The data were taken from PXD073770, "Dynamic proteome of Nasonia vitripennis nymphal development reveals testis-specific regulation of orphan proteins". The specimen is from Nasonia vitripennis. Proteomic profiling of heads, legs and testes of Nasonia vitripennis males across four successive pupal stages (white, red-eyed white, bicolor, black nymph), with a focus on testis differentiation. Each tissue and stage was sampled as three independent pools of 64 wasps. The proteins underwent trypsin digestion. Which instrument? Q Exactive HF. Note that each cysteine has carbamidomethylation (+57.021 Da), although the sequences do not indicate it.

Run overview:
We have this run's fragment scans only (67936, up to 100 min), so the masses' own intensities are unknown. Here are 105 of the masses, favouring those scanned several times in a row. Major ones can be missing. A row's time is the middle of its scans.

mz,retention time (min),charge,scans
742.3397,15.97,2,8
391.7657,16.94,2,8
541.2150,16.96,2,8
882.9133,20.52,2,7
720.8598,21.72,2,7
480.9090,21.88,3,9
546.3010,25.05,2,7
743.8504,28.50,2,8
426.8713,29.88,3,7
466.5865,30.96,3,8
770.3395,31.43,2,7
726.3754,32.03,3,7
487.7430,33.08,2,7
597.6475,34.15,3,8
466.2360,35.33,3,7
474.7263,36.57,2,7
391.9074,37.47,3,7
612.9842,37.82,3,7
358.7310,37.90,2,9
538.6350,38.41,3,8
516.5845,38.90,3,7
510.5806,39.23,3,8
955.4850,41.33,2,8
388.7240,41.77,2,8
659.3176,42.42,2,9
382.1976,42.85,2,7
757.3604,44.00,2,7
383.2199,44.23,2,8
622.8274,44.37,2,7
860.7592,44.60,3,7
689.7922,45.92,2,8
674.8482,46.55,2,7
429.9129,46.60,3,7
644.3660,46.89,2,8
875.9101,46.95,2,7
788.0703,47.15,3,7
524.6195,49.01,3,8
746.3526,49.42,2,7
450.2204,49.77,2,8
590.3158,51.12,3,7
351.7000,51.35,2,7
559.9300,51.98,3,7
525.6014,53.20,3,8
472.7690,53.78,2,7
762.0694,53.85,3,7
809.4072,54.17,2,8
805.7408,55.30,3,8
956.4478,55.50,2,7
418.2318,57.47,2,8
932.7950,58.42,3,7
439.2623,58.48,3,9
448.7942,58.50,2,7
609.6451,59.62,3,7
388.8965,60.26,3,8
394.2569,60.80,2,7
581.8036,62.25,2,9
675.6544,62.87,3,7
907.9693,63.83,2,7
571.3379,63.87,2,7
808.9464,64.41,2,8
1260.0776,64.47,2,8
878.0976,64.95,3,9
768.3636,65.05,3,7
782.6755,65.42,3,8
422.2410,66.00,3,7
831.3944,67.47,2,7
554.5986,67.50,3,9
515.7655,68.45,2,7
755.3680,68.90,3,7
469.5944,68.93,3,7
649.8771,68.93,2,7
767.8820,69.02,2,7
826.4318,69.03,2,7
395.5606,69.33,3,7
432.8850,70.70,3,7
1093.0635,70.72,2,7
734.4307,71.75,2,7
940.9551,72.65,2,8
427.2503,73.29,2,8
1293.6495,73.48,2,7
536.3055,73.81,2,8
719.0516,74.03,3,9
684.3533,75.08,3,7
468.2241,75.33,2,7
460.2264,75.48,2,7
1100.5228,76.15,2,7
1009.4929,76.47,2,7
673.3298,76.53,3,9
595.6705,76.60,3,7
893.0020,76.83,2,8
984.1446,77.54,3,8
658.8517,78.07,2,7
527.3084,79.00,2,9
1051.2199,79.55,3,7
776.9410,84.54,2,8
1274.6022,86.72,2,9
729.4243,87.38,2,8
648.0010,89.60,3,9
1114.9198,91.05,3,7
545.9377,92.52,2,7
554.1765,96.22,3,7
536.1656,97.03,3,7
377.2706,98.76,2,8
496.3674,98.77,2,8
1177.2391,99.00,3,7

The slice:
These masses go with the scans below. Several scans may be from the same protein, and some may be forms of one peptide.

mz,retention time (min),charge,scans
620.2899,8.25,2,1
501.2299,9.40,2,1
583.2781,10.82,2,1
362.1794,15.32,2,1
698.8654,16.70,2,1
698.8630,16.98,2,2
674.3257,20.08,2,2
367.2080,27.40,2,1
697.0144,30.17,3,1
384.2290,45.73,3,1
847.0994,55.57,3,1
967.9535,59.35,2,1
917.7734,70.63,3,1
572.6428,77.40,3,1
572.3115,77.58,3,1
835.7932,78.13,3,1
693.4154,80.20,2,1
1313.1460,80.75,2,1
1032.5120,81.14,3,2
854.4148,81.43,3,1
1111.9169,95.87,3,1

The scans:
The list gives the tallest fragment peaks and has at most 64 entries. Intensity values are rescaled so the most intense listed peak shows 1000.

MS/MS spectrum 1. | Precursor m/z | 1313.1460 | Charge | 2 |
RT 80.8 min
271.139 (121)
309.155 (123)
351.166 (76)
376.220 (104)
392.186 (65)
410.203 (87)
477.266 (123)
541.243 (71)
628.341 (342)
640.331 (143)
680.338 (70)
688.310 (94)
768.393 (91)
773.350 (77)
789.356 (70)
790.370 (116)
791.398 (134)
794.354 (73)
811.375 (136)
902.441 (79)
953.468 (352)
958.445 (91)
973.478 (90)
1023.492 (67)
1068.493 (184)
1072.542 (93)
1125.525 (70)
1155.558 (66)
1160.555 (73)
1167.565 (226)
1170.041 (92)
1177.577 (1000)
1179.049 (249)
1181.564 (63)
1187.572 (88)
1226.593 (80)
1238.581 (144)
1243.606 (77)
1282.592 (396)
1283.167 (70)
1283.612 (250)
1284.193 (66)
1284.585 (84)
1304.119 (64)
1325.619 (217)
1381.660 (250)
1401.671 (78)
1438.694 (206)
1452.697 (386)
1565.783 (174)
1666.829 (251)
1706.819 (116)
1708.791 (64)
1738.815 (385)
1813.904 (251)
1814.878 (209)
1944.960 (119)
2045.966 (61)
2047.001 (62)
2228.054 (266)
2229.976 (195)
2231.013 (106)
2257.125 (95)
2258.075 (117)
What it could be: {"VGNPPNTMFTLAVDVDGQQYTGTAK at M+1": 0.99}
Protein: DRBM domain-containing protein (A0A7M7R2M7)
Peak annotations: 271.139 b3, 309.155 int. NPP, 351.166 b4-NH3, 376.220 y4, 410.203 int. PPNT, 477.266 y5, 541.243 int. PPNTM, 640.331 y6, 680.338 b7, 688.310 int. PPNTMF, 768.393 y7, 794.354 b8-NH3, 811.375 b8, 953.468 y9, 958.445 b9, 1023.492 y19++, 1068.493 y10, 1155.558 b11-NH3, 1167.565 y11, 1177.577 y22++, 1226.593 b12-NH3, 1243.606 b12, 1282.592 y12, 1304.119 precursor-NH3++, 1381.660 y13, 1452.697 y14, 1565.783 y15, 1666.829 y16, 1813.904 y17, 1944.960 y18, 2045.966 y19, 2231.013 b21-H2O

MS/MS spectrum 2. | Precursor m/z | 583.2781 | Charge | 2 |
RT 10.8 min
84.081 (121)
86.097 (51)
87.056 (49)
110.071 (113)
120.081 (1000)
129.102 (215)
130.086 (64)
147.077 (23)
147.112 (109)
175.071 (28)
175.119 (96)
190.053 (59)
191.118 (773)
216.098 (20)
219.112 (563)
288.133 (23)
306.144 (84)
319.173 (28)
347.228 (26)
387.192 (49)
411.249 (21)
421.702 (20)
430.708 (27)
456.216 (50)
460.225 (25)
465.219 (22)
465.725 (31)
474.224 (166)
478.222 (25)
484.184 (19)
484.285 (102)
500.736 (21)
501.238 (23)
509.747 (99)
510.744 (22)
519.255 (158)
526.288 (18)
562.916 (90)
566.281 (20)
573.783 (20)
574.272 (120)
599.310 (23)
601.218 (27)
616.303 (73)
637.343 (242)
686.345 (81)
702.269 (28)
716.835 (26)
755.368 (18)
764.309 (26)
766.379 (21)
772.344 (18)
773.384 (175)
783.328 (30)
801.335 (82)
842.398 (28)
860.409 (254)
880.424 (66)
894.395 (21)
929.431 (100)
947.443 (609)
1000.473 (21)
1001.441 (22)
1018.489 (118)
What it could be: {"FASSSSDHTVK": 0.99}
Protein: WD repeat-containing protein 61 (100113839, A0A7M7LMB8)
Peak annotations: 84.081 K-NH3 immonium, 110.071 H immonium, 120.081 F immonium, 129.102 y1-H2O, 130.086 y1-NH3, 147.077 int. SS-CO, 147.112 y1, 175.071 int. SS, 191.118 a2, 219.112 b2, 288.133 b3-H2O, 306.144 b3, 347.228 y3, 387.192 y7++, 421.702 y8-H2O++, 430.708 y8++, 465.219 y9-H2O++, 474.224 y9++, 484.285 y4, 500.736 y10-H2O++, 501.238 y10-H2O++ M+1, 509.747 y10++, 574.272 precursor-H2O++, 599.310 y5, 686.345 y6, 755.368 y7-H2O, 773.384 y7, 842.398 y8-H2O, 860.409 y8, 929.431 y9-H2O, 947.443 y9, 1000.473 y10-H2O

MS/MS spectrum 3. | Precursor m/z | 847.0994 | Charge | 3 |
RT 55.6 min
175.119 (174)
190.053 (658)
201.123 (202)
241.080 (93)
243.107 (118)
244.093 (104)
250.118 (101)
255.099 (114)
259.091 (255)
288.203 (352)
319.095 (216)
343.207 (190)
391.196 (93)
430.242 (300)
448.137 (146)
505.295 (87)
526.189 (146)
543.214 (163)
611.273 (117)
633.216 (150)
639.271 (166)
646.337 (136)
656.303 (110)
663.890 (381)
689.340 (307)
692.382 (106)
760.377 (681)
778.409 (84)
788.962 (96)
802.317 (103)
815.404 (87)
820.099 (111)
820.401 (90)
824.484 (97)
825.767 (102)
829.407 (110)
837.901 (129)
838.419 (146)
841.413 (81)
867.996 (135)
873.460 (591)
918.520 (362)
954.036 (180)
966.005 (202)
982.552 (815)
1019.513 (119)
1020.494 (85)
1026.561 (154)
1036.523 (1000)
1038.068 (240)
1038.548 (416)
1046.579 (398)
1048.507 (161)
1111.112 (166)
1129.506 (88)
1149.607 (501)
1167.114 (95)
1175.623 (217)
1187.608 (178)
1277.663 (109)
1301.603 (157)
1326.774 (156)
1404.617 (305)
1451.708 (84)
What it could be: {"[+42.0106]-M[+15.9949]EEQGATSAHIPLRENLVSTAVK": 0.99}
Protein: Peroxisomal membrane protein PEX14 (A0A7M7Q8I1)
Peak annotations: 190.053 b1, 201.123 y4-NH3++, 255.099 b2-CH4SO, 319.095 b2, 448.137 b3, 505.295 y5, 633.216 b5, 663.890 y12++, 788.962 y14++, 824.484 y15++, 825.767 precursor-CH4SO+++, 841.413 precursor-NH3+++, 867.996 y16++, 918.520 y17++, 954.036 y18++, 982.552 y19++, 1038.068 y20-NH3++, 1046.579 y20++, 1111.112 y21++, 1167.114 y22-NH3++, 1175.623 y22++, 1326.774 y12
Another precursor seems to contribute: ANDNQLYIACVSPAR, charge 2, m/z 846.41; its peaks: 175.119 y1, 343.207 y3, 430.242 y4, 543.214 b5, 656.303 b6, 689.340 y6, 760.377 y7, 873.460 y8, 1036.523 y9, 1149.607 y10, 1277.663 y11

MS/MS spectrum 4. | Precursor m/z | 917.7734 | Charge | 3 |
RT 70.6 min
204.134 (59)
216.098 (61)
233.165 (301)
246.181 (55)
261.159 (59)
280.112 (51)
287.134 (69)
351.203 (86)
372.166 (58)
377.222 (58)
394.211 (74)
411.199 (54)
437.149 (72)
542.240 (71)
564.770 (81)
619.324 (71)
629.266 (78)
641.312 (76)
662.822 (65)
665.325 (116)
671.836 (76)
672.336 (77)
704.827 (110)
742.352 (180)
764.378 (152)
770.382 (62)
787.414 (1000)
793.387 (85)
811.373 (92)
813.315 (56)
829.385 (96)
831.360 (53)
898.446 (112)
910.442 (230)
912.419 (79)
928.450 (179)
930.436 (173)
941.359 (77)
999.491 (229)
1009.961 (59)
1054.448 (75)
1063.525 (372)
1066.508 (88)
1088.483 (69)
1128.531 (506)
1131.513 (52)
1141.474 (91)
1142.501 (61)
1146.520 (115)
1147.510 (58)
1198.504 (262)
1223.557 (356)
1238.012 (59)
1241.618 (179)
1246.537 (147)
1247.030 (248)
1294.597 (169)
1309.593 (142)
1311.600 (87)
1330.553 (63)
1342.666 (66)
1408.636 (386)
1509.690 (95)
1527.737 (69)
What it could be: {"AYHEQLSVAEITNACFEPANQMVK at M+1": 0.90}
Protein: Tubulin alpha chain (100123147, A0A7M7G8B7)
Peak annotations: 216.098 int. TN, 246.181 y2, 287.134 int. TNA, 372.166 b3, 377.222 y3, 394.211 y7++, 411.199 int. PANQ, 437.149 int. CFE, 542.240 int. PANQM, 564.770 b10++, 619.324 y5, 629.266 b5, 641.312 int. PANQMV, 671.836 b12++, 672.336 b12++ M+1, 704.827 y12++, 742.352 b6, 764.378 b14++, 770.382 y7-NH3, 787.414 y7, 811.373 b7-H2O, 829.385 b7, 898.446 y8-H2O, 910.442 b8-H2O, 928.450 b8, 999.491 b9, 1063.525 y9, 1128.531 b10, 1223.557 y10, 1241.618 b11, 1294.597 y11, 1342.666 b12, 1408.636 y12, 1509.690 y13, 1527.737 b14
Another precursor seems to contribute: FIDDSWEHNWIYSEHQGQEFGK, charge 3, m/z 918.07; its peaks: 204.134 y2, 261.159 b2, 351.203 y3, 665.325 y6, 793.387 y7, 1146.520 y10, 1330.553 b10

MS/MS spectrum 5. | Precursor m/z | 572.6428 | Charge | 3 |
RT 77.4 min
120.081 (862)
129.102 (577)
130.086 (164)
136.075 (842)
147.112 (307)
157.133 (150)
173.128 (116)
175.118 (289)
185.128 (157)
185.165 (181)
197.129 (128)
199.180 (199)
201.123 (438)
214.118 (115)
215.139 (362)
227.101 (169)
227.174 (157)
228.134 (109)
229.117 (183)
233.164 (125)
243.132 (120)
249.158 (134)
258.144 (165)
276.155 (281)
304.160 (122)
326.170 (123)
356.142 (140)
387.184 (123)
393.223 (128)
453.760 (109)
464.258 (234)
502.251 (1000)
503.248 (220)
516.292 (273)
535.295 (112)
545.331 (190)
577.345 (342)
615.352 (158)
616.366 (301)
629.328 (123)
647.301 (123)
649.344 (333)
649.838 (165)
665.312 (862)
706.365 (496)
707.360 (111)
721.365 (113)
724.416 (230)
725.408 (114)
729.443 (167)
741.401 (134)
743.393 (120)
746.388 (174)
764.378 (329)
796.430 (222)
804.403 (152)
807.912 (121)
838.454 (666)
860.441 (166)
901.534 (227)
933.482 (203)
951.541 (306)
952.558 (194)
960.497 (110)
What it could be: {"AALHALFNLVYPEEK at M+1": 0.99}
Protein: DRBM domain-containing protein (A0A7M7R2M7)
Peak annotations: 120.081 F immonium, 129.102 y1-H2O, 130.086 y1-NH3, 136.075 Y immonium, 147.112 y1, 157.133 int. AL-CO, 185.128 int. AL, 227.101 int. PE, 228.134 int. NL, 258.144 y2-H2O, 276.155 y2, 356.142 int. PEE, 387.184 y3-H2O, 393.223 b4, 464.258 b5, 502.251 y4, 577.345 b6, 647.301 y5-H2O, 665.312 y5, 724.416 b7, 764.378 y6, 838.454 b8, 860.441 y7-NH3, 951.541 b9

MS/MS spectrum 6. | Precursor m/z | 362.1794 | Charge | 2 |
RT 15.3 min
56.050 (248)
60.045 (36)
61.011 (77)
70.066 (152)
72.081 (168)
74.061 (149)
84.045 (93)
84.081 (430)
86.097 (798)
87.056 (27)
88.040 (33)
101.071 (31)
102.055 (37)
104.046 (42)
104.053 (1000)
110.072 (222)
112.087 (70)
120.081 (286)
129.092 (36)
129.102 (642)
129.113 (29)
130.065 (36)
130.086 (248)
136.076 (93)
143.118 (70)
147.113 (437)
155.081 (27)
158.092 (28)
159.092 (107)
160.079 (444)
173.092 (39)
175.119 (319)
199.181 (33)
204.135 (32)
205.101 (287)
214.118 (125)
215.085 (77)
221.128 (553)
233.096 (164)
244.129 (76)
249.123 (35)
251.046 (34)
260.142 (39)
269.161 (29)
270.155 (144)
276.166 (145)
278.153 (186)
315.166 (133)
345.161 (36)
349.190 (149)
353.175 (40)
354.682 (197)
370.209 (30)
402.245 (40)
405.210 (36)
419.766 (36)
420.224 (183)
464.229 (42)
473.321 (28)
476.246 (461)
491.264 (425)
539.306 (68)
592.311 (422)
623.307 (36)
What it could be: {"MTAAAMK": 0.99}
Protein: DRBM domain-containing protein (A0A7M7R2M7)
Peak annotations: 74.061 T immonium, 84.081 K-NH3 immonium, 104.053 M immonium, 129.102 y1-H2O, 130.086 y1-NH3, 147.113 y1, 205.101 a2, 214.118 int. AAA, 215.085 b2-H2O, 233.096 b2, 244.129 int. TAA, 260.142 y2-H2O, 278.153 y2, 315.166 int. TAAA, 345.161 int. AAAM, 349.190 y3, 353.175 precursor-H2O++, 420.224 y4, 491.264 y5, 592.311 y6

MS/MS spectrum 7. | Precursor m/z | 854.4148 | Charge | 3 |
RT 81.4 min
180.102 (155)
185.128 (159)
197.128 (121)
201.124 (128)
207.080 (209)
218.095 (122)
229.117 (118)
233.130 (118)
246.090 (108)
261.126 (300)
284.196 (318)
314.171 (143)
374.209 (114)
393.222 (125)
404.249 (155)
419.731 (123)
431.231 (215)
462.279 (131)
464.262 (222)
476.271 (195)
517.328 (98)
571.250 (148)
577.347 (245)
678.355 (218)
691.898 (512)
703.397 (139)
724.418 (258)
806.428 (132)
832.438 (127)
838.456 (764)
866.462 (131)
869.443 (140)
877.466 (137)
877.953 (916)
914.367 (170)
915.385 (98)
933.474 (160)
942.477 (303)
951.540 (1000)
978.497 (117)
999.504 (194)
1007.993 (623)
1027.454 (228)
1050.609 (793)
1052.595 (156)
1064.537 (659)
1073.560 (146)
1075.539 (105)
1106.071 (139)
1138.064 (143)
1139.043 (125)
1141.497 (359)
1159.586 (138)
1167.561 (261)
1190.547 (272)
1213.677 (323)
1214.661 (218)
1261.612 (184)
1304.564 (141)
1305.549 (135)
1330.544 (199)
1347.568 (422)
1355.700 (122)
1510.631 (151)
What it could be: {"AALHALFNLVYPEEKEGEDLNMG at M+1": 0.90}
Protein: DRBM domain-containing protein (A0A7M7R2M7)
Peak annotations: 207.080 y2, 393.222 b4, 419.731 b8++, 464.262 b5, 476.271 b9++, 577.347 b6, 724.418 b7, 838.456 b8, 933.474 b17-NH3++, 951.540 b9, 1050.609 b10, 1213.677 b11, 1330.544 y12-NH3, 1347.568 y12, 1510.631 y13

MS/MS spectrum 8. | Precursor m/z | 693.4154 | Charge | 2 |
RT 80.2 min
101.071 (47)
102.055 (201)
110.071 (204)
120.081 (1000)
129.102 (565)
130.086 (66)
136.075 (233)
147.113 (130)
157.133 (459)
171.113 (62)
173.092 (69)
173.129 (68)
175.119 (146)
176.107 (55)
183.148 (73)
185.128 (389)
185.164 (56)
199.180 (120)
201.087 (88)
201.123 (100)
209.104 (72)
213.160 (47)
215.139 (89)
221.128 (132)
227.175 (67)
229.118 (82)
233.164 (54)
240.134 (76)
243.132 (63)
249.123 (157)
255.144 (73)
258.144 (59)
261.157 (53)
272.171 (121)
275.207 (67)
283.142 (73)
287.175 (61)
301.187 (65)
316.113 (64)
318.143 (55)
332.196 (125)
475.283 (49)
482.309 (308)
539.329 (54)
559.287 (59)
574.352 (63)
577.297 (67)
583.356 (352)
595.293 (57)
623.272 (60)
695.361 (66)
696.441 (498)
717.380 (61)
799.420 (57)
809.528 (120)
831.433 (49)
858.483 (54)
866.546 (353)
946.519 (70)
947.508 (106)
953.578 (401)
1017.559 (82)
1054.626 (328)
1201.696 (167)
What it could be: {"AIFTSGILTPLPR": 0.90}
Protein: CRAL-TRIO domain-containing protein (100122607, A0A7M7QYR6)
Peak annotations: 120.081 F immonium, 157.133 a2, 171.113 int. GI, 175.119 y1, 185.128 b2, 199.180 int. IL-CO, 215.139 int. LT, 221.128 int. FT-CO, 227.175 int. IL, 233.164 int. IF-CO, 240.134 int. SGI-H2O, 249.123 int. FT, 255.144 y2-NH3, 258.144 int. SGI, 261.157 int. IF, 272.171 y2, 332.196 b3, 482.309 y4, 559.287 b6-H2O, 577.297 b6, 583.356 y5, 696.441 y6, 809.528 y7, 866.546 y8, 953.578 y9, 1054.626 y10, 1201.696 y11

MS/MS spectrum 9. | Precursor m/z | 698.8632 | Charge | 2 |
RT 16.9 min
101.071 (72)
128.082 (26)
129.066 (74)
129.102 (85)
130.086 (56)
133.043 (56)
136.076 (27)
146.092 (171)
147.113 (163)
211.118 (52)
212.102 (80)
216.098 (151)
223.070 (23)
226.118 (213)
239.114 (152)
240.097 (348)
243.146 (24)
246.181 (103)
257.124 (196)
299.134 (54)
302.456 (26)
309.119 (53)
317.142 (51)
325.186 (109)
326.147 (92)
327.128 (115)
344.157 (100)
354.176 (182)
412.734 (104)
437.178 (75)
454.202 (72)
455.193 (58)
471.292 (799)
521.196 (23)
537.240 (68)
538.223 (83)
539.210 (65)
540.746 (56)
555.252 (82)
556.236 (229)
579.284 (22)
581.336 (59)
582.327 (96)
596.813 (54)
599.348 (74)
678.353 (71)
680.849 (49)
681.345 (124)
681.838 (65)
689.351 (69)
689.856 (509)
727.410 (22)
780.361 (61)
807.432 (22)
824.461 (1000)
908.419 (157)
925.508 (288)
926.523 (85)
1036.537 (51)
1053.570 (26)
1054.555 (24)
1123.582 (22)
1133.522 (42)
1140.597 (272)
What it could be: {"QQSQTPQQPQVK": 0.99}
Protein: DRBM domain-containing protein (A0A7M7R2M7)
Peak annotations: 101.071 a1, 129.102 y1-H2O, 130.086 y1-NH3, 147.113 y1, 216.098 int. QS, 226.118 int. PQ, 239.114 b2-H2O, 240.097 b2-NH3, 246.181 y2, 257.124 b2, 299.134 int. SQT-H2O, 317.142 int. SQT, 325.186 int. PQV, 326.147 b3-H2O, 327.128 b3-NH3, 344.157 b3, 354.176 int. PQQ, 412.734 y7++, 454.202 b4-H2O, 455.193 b4-NH3, 471.292 y4, 555.252 b5-H2O, 556.236 b5-NH3, 579.284 int. PQQPQ, 582.327 y5-NH3, 599.348 y5, 678.353 int. PQQPQV, 689.856 precursor-H2O++, 727.410 y6, 780.361 b7-H2O, 807.432 y7-NH3, 824.461 y7, 908.419 b8-H2O, 925.508 y8, 1036.537 y9-NH3, 1053.570 y9, 1123.582 y10-NH3, 1133.522 b10-H2O, 1140.597 y10

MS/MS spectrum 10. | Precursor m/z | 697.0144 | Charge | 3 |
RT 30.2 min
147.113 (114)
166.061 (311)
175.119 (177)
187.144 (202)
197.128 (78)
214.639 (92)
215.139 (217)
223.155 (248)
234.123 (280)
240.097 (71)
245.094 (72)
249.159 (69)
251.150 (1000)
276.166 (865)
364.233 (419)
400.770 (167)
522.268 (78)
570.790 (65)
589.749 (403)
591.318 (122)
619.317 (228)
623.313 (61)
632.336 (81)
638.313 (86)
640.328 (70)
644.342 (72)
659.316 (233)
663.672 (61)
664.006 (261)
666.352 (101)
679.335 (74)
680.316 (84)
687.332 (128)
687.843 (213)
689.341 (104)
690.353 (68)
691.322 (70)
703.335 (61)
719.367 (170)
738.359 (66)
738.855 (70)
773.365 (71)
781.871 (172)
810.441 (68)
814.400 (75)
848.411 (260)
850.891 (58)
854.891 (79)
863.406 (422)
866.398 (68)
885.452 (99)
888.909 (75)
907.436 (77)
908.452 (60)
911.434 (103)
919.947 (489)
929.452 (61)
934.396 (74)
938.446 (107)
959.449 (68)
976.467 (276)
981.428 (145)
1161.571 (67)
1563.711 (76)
What it could be: {"IHLYSAENGKQEQSLDTR": 0.99}
Protein: WD repeat-containing protein 61 (100113839, A0A7M7LMB8)
Peak annotations: 175.119 y1, 223.155 a2, 251.150 b2, 276.166 y2, 364.233 b3, 638.313 y11++, 659.316 y17+++, 719.367 y6, 738.359 y13++, 738.855 y13++ M+1, 773.365 y14-NH3++, 781.871 y14++, 814.400 b7, 848.411 y7, 854.891 y15-NH3++, 863.406 y15++, 907.436 b16++, 911.434 b8-NH3, 919.947 y16++, 959.449 y8-NH3, 976.467 y8, 1161.571 y10

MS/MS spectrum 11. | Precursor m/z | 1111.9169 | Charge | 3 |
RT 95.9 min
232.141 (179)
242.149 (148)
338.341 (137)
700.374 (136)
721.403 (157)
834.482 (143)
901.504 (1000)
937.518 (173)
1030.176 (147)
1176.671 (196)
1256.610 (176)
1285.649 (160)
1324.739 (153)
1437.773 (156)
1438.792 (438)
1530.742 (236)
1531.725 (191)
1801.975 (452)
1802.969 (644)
What it could be: no confident match

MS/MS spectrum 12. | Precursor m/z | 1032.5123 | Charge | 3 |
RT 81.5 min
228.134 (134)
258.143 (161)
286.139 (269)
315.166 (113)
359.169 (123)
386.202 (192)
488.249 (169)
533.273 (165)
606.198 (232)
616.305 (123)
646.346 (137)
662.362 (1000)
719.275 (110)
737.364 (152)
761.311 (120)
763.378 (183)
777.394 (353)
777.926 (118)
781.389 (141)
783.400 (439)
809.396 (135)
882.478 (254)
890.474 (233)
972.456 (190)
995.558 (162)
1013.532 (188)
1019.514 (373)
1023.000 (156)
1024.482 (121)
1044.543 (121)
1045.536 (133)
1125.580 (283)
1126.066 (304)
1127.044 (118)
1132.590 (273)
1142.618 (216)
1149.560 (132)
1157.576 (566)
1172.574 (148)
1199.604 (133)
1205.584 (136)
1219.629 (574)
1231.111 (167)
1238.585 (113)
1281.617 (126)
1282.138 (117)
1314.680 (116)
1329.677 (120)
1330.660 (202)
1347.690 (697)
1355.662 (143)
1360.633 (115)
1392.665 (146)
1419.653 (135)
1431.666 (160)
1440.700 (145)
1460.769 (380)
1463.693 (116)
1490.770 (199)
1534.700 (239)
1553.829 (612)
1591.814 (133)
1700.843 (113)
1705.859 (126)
What it could be: {"TGVQFTFPETQSAM[+15.9949]PNSLFLVHAEIEGK at M+1": 0.90}
Protein: DRBM domain-containing protein (A0A7M7R2M7)
Peak annotations: 258.143 b3, 315.166 y3-H2O, 386.202 b4, 533.273 b5, 616.305 b6-H2O, 646.346 y6, 763.378 b7-H2O, 781.389 b7, 783.400 y7, 882.478 y8, 995.558 y9, 1044.543 y19++, 1125.580 y10-NH3, 1142.618 y10, 1157.576 y21++, 1231.111 y22++, 1281.617 y23++, 1553.829 y14, 1700.843 y15

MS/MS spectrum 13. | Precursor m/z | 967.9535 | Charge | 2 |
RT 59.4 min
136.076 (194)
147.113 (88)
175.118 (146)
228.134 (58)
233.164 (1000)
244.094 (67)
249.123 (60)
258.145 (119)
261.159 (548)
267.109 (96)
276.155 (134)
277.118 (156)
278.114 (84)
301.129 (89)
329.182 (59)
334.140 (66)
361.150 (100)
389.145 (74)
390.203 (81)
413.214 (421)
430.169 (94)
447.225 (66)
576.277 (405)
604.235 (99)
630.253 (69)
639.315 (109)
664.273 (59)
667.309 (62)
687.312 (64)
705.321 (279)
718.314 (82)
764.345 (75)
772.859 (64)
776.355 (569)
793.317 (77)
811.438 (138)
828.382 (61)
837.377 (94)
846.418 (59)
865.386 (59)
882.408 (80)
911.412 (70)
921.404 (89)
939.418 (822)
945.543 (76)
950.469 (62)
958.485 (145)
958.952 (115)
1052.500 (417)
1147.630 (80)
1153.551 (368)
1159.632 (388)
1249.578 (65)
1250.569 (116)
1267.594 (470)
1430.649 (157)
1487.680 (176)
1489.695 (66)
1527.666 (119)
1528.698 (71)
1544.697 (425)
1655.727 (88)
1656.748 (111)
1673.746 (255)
What it could be: {"LFEGGYNTLYAEYHEK at M+1": 0.99}
Protein: Troponin T (A0A7M7Q874)
Peak annotations: 136.076 Y immonium, 147.113 y1, 233.164 a2, 244.094 int. EGG, 249.123 int. FE-CO, 258.145 y2-H2O, 261.159 b2, 267.109 int. HE, 276.155 y2, 277.118 int. FE, 278.114 int. YN, 301.129 int. YH, 329.182 int. NTL, 334.140 int. FEG, 390.203 b3, 413.214 y3, 430.169 int. EYH, 447.225 b4, 576.277 y4, 639.315 a6, 667.309 b6, 687.312 y5-H2O, 705.321 y5, 764.345 y13-NH3++, 772.859 y13++, 776.355 y6, 837.377 y14++, 882.408 b8, 921.404 y7-H2O, 939.418 y7, 1052.500 y8, 1153.551 y9, 1249.578 y10-H2O, 1250.569 y10-NH3, 1267.594 y10, 1430.649 y11, 1487.680 y12, 1527.666 y13-NH3, 1544.697 y13, 1655.727 y14-H2O, 1673.746 y14

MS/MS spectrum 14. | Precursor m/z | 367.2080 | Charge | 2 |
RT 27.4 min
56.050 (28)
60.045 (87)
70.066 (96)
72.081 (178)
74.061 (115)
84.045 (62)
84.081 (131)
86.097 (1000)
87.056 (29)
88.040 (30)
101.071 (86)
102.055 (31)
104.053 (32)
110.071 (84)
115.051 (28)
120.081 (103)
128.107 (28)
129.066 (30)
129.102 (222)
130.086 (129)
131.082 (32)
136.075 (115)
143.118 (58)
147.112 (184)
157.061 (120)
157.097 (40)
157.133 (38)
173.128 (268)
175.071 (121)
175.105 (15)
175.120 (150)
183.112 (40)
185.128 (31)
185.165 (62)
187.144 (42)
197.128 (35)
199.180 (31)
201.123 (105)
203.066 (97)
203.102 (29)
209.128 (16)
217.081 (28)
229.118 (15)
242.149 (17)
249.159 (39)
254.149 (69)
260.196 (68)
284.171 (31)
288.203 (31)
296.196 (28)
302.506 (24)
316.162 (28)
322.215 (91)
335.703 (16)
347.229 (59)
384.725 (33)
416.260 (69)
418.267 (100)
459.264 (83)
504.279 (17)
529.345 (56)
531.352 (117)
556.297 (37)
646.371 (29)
What it could be: {"SDLASLK": 0.99}
Protein: Peroxisomal membrane protein PEX14 (A0A7M7Q8I1)
Peak annotations: 60.045 a1, 84.081 K-NH3 immonium, 86.097 L/I immonium, 88.040 D immonium, 129.102 y1-H2O, 130.086 y1-NH3, 147.112 y1, 175.071 a2, 201.123 y4-NH3++, 203.066 b2, 260.196 y2, 347.229 y3, 418.267 y4, 531.352 y5, 646.371 y6

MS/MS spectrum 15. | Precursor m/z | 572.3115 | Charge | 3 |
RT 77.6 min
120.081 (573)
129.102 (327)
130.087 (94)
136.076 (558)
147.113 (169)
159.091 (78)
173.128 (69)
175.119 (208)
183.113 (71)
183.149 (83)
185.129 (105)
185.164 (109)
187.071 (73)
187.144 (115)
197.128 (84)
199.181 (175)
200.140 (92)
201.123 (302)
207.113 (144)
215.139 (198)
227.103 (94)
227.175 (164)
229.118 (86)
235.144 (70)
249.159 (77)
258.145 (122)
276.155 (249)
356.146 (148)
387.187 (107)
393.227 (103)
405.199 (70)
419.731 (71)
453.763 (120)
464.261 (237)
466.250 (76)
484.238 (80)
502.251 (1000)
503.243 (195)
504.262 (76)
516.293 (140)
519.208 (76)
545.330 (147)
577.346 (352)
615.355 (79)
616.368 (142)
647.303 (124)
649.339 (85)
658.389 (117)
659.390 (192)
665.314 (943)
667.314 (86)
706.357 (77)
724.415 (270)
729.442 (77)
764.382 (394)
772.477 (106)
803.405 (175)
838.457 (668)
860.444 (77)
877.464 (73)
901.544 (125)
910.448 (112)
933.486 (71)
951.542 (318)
What it could be: {"AALHALFNLVYPEEK": 0.99}
Protein: DRBM domain-containing protein (A0A7M7R2M7)
Peak annotations: 120.081 F immonium, 129.102 y1-H2O, 130.087 y1-NH3, 136.076 Y immonium, 147.113 y1, 185.129 int. AL, 227.103 int. PE, 258.145 y2-H2O, 276.155 y2, 356.146 int. PEE, 387.187 y3-H2O, 393.227 b4, 405.199 y3, 419.731 b8++, 464.261 b5, 484.238 y4-H2O, 502.251 y4, 519.208 int. YPEE, 577.346 b6, 647.303 y5-H2O, 665.314 y5, 724.415 b7, 764.382 y6, 838.457 b8, 860.444 y7-NH3, 877.464 y7, 951.542 b9

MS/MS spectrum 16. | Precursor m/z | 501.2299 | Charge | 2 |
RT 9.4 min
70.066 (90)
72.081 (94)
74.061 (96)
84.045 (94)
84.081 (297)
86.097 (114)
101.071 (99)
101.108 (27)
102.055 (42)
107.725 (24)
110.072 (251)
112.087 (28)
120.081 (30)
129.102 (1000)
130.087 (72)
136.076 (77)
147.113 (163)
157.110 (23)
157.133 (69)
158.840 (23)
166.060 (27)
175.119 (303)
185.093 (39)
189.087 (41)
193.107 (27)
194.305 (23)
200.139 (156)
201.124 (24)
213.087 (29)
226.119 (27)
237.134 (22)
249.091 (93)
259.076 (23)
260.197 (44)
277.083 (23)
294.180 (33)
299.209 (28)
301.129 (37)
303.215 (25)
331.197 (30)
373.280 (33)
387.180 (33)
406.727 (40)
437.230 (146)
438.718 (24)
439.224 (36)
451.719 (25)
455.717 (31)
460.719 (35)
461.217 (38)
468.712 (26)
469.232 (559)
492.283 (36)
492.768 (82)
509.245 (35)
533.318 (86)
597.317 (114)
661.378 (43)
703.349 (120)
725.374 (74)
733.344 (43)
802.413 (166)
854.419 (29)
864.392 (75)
What it could be: {"M[+15.9949]EQFM[+15.9949]KR": 0.85, "none of these": 0.15}
Protein: Troponin T (A0A7M7Q874)
Peak annotations: 84.045 E-H2O immonium, 84.081 K-NH3 immonium, 101.071 Q immonium, 101.108 K immonium, 102.055 E immonium, 112.087 R-NH3 immonium, 120.081 F immonium, 157.110 y1-H2O, 175.119 y1, 213.087 b2-CH4SO, 249.091 a2, 259.076 b2-H2O, 277.083 b2, 303.215 y2, 469.232 precursor-CH4SO++, 533.318 y4-CH4SO, 597.317 y4, 661.378 y5-CH4SO, 725.374 y5, 854.419 y6

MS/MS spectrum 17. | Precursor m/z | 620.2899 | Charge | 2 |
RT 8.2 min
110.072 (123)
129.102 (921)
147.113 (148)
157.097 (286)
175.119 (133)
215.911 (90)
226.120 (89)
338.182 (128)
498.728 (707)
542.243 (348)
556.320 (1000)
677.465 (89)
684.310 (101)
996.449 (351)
What it could be: unknown

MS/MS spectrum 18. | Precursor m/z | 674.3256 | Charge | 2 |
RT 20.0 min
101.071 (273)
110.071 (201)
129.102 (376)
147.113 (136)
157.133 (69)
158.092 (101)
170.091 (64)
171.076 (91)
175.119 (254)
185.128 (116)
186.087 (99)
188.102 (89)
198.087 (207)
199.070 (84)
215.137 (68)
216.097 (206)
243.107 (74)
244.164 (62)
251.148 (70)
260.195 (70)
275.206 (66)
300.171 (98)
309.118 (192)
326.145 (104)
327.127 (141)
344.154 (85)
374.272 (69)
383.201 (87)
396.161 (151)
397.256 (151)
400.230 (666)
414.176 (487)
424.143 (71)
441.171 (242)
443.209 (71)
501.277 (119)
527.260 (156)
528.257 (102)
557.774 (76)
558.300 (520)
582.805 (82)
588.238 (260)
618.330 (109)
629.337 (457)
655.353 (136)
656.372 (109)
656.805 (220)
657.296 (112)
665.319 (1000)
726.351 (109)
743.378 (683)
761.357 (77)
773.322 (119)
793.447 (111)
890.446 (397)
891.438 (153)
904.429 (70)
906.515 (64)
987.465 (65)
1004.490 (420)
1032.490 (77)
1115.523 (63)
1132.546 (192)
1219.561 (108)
What it could be: {"QSQNFNAGTPQR": 0.99}
Protein: DRBM domain-containing protein (A0A7M7R2M7)
Peak annotations: 101.071 a1, 158.092 y1-NH3, 175.119 y1, 186.087 int. NA, 188.102 a2, 198.087 b2-H2O, 199.070 b2-NH3, 216.097 b2, 243.107 int. QN, 326.145 b3-H2O, 327.127 b3-NH3, 344.154 b3, 383.201 y3-NH3, 400.230 y3, 441.171 b4-NH3, 501.277 y4, 557.774 y10-H2O++, 558.300 y5, 588.238 b5-NH3, 629.337 y6, 665.319 precursor-H2O++, 726.351 y7-NH3, 743.378 y7, 773.322 b7-NH3, 890.446 y8, 987.465 y9-NH3, 1004.490 y9, 1115.523 y10-NH3, 1132.546 y10

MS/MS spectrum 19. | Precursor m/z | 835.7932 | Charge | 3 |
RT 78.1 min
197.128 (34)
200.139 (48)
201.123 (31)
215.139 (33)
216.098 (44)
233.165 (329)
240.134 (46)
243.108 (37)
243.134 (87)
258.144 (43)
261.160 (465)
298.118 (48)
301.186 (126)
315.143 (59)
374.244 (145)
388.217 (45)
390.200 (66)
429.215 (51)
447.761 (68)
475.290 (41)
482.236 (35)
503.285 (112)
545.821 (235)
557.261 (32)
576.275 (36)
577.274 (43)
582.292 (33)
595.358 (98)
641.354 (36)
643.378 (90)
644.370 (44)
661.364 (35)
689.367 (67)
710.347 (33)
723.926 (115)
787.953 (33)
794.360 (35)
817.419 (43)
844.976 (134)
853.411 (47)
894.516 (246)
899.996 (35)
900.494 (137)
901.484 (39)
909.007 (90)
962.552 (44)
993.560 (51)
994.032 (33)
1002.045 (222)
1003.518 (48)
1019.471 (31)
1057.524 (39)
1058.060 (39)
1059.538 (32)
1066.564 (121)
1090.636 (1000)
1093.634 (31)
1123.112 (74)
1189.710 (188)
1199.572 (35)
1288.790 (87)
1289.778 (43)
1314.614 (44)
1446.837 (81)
What it could be: {"LFLEWQNQGTVVPVPRPGVSPGK": 0.99}
Protein: DRBM domain-containing protein (A0A7M7R2M7)
Peak annotations: 197.128 int. VP, 201.123 int. TV, 215.139 int. LE-CO, 233.165 a2, 240.134 int. GTV-H2O, 243.108 int. QN, 243.134 int. LE, 258.144 int. GTV, 261.160 b2, 301.186 y3, 315.143 int. WQ, 374.244 b3, 388.217 y4, 390.200 int. FLE, 429.215 int. LEW, 447.761 y9++, 475.290 a4, 503.285 b4, 545.821 y11++, 595.358 y12++, 641.354 y7, 689.367 b5, 723.926 y15++, 787.953 y16++, 817.419 b6, 844.976 y17++, 894.516 y9, 899.996 y18-H2O++, 900.494 y18-NH3++, 909.007 y18++, 1002.045 y19++, 1058.060 y20-NH3++, 1059.538 b8, 1066.564 y20++, 1090.636 y11, 1123.112 y21++, 1189.710 y12, 1199.572 b10-H2O, 1288.790 y13, 1446.837 y15

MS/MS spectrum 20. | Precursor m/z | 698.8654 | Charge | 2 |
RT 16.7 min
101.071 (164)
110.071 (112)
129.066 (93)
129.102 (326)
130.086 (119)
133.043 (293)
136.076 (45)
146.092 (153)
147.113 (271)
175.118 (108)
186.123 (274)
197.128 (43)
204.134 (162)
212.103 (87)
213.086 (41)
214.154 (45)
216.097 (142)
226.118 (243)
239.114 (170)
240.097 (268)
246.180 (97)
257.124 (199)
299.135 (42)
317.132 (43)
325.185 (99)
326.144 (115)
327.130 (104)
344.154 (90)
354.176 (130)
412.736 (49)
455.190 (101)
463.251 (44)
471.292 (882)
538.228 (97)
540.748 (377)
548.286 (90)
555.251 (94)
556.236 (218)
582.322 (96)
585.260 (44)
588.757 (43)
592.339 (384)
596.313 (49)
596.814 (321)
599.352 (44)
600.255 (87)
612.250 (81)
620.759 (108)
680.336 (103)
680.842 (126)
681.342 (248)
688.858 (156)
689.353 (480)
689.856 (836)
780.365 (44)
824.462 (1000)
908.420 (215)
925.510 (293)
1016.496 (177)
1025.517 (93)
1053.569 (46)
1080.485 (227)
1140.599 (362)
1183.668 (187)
Same precursor as scan 9 and at about the same time. Shared peaks include scan 9's y2, y4, y5, y7, y7++, y8, y9 and y10.
What it could be: {"QQSQTPQQPQVK": 0.99}
Protein: DRBM domain-containing protein (A0A7M7R2M7)
Peak annotations: 101.071 a1, 129.102 y1-H2O, 130.086 y1-NH3, 147.113 y1, 216.097 int. QS, 226.118 int. PQ, 239.114 b2-H2O, 240.097 b2-NH3, 246.180 y2, 257.124 b2, 325.185 int. PQV, 326.144 b3-H2O, 327.130 b3-NH3, 344.154 b3, 354.176 int. PQQ, 412.736 y7++, 455.190 b4-NH3, 471.292 y4, 555.251 b5-H2O, 556.236 b5-NH3, 582.322 y5-NH3, 599.352 y5, 689.856 precursor-H2O++, 780.365 b7-H2O, 824.462 y7, 908.420 b8-H2O, 925.510 y8, 1053.569 y9, 1140.599 y10

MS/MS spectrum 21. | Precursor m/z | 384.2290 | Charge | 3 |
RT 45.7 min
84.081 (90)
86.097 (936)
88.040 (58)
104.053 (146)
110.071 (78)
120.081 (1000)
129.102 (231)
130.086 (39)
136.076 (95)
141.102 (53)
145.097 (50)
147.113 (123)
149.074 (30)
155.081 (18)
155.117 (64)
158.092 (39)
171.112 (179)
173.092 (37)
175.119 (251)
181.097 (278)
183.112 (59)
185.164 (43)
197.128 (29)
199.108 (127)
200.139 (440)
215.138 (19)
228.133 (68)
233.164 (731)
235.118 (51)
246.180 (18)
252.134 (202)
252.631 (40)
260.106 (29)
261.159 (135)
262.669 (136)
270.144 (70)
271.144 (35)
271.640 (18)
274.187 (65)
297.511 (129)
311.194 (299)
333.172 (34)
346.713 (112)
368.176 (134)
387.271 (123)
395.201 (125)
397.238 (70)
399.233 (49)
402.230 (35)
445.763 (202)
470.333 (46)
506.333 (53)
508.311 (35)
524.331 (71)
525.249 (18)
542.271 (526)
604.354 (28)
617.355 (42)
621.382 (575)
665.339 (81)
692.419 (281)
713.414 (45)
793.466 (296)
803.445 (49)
What it could be: {"LFPTAPHIVR": 0.99}
Protein: Cytochrome P450 (A0A7M6UP63)
Peak annotations: 86.097 L/I immonium, 110.071 H immonium, 120.081 F immonium, 145.097 int. TA-CO, 155.081 int. TA-H2O, 158.092 y1-NH3, 171.112 int. PT-CO, 173.092 int. TA, 175.119 y1, 181.097 int. PT-H2O, 199.108 int. PT, 233.164 a2, 235.118 int. PH, 252.134 int. PTA-H2O, 261.159 b2, 262.669 y4++, 270.144 int. PTA, 274.187 y2, 297.511 y8+++, 311.194 y5++, 346.713 y6++, 387.271 y3, 397.238 y7++, 445.763 y8++, 524.331 y4, 604.354 y5-NH3, 621.382 y5, 692.419 y6, 793.466 y7

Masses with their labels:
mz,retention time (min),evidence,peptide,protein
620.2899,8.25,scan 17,unassigned,-
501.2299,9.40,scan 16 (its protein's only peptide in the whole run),M[+15.9949]EQFM[+15.9949]KR,Troponin T (A0A7M7Q874) (rests on one peptide)
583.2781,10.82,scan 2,FASSSSDHTVK,WD repeat-containing protein 61 (A0A7M7LMB8)
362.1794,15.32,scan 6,MTAAAMK,DRBM domain-containing protein (A0A7M7R2M7)
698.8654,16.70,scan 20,QQSQTPQQPQVK,DRBM domain-containing protein (A0A7M7R2M7)
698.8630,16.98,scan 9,QQSQTPQQPQVK,DRBM domain-containing protein (A0A7M7R2M7)
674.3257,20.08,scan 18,QSQNFNAGTPQR,DRBM domain-containing protein (A0A7M7R2M7)
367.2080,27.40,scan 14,SDLASLK,Peroxisomal membrane protein PEX14 (A0A7M7Q8I1)
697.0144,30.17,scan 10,IHLYSAENGKQEQSLDTR,WD repeat-containing protein 61 (A0A7M7LMB8)
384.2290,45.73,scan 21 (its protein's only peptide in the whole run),LFPTAPHIVR,Cytochrome P450 (A0A7M6UP63) (rests on one peptide)
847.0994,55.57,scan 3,[+42.0106]-M[+15.9949]EEQGATSAHIPLRENLVSTAVK,Peroxisomal membrane protein PEX14 (A0A7M7Q8I1)
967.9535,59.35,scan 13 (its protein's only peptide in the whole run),LFEGGYNTLYAEYHEK at M+1,Troponin T (A0A7M7Q874) (rests on one peptide)
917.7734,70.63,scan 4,AYHEQLSVAEITNACFEPANQMVK at M+1,Tubulin alpha chain (A0A7M7G8B7)
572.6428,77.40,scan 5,AALHALFNLVYPEEK at M+1,DRBM domain-containing protein (A0A7M7R2M7)
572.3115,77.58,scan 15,AALHALFNLVYPEEK,DRBM domain-containing protein (A0A7M7R2M7)
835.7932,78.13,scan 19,LFLEWQNQGTVVPVPRPGVSPGK,DRBM domain-containing protein (A0A7M7R2M7)
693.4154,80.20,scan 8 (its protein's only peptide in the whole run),AIFTSGILTPLPR,CRAL-TRIO domain-containing protein (A0A7M7QYR6) (rests on one peptide)
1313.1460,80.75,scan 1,VGNPPNTMFTLAVDVDGQQYTGTAK at M+1,DRBM domain-containing protein (A0A7M7R2M7)
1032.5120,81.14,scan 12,TGVQFTFPETQSAM[+15.9949]PNSLFLVHAEIEGK at M+1,DRBM domain-containing protein (A0A7M7R2M7)
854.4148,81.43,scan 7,AALHALFNLVYPEEKEGEDLNMG at M+1,DRBM domain-containing protein (A0A7M7R2M7)
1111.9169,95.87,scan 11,unassigned,-

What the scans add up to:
- Scans 1, 5, 6, 7, 9, 12, 15, 18, 19 and 20: 8 peptides of DRBM domain-containing protein (A0A7M7R2M7). These scans cover residues 7-18, 86-97, 231-258, 287-293, 344-366, 408-432 and 444-466 of its 466 residues.
- Scans 2 and 10: 2 peptides of WD repeat-containing protein 61 (100113839, A0A7M7LMB8). These scans cover residues 147-164 and 265-275 of its 324 residues.
- Scans 3 and 14: 2 peptides of Peroxisomal membrane protein PEX14 (A0A7M7Q8I1). These scans cover residues 1-23 and 185-191 of its 252 residues.
- Scans 13 and 16: 2 peptides of Troponin T (A0A7M7Q874). These scans cover residues 319-334 and 340-346 of its 435 residues.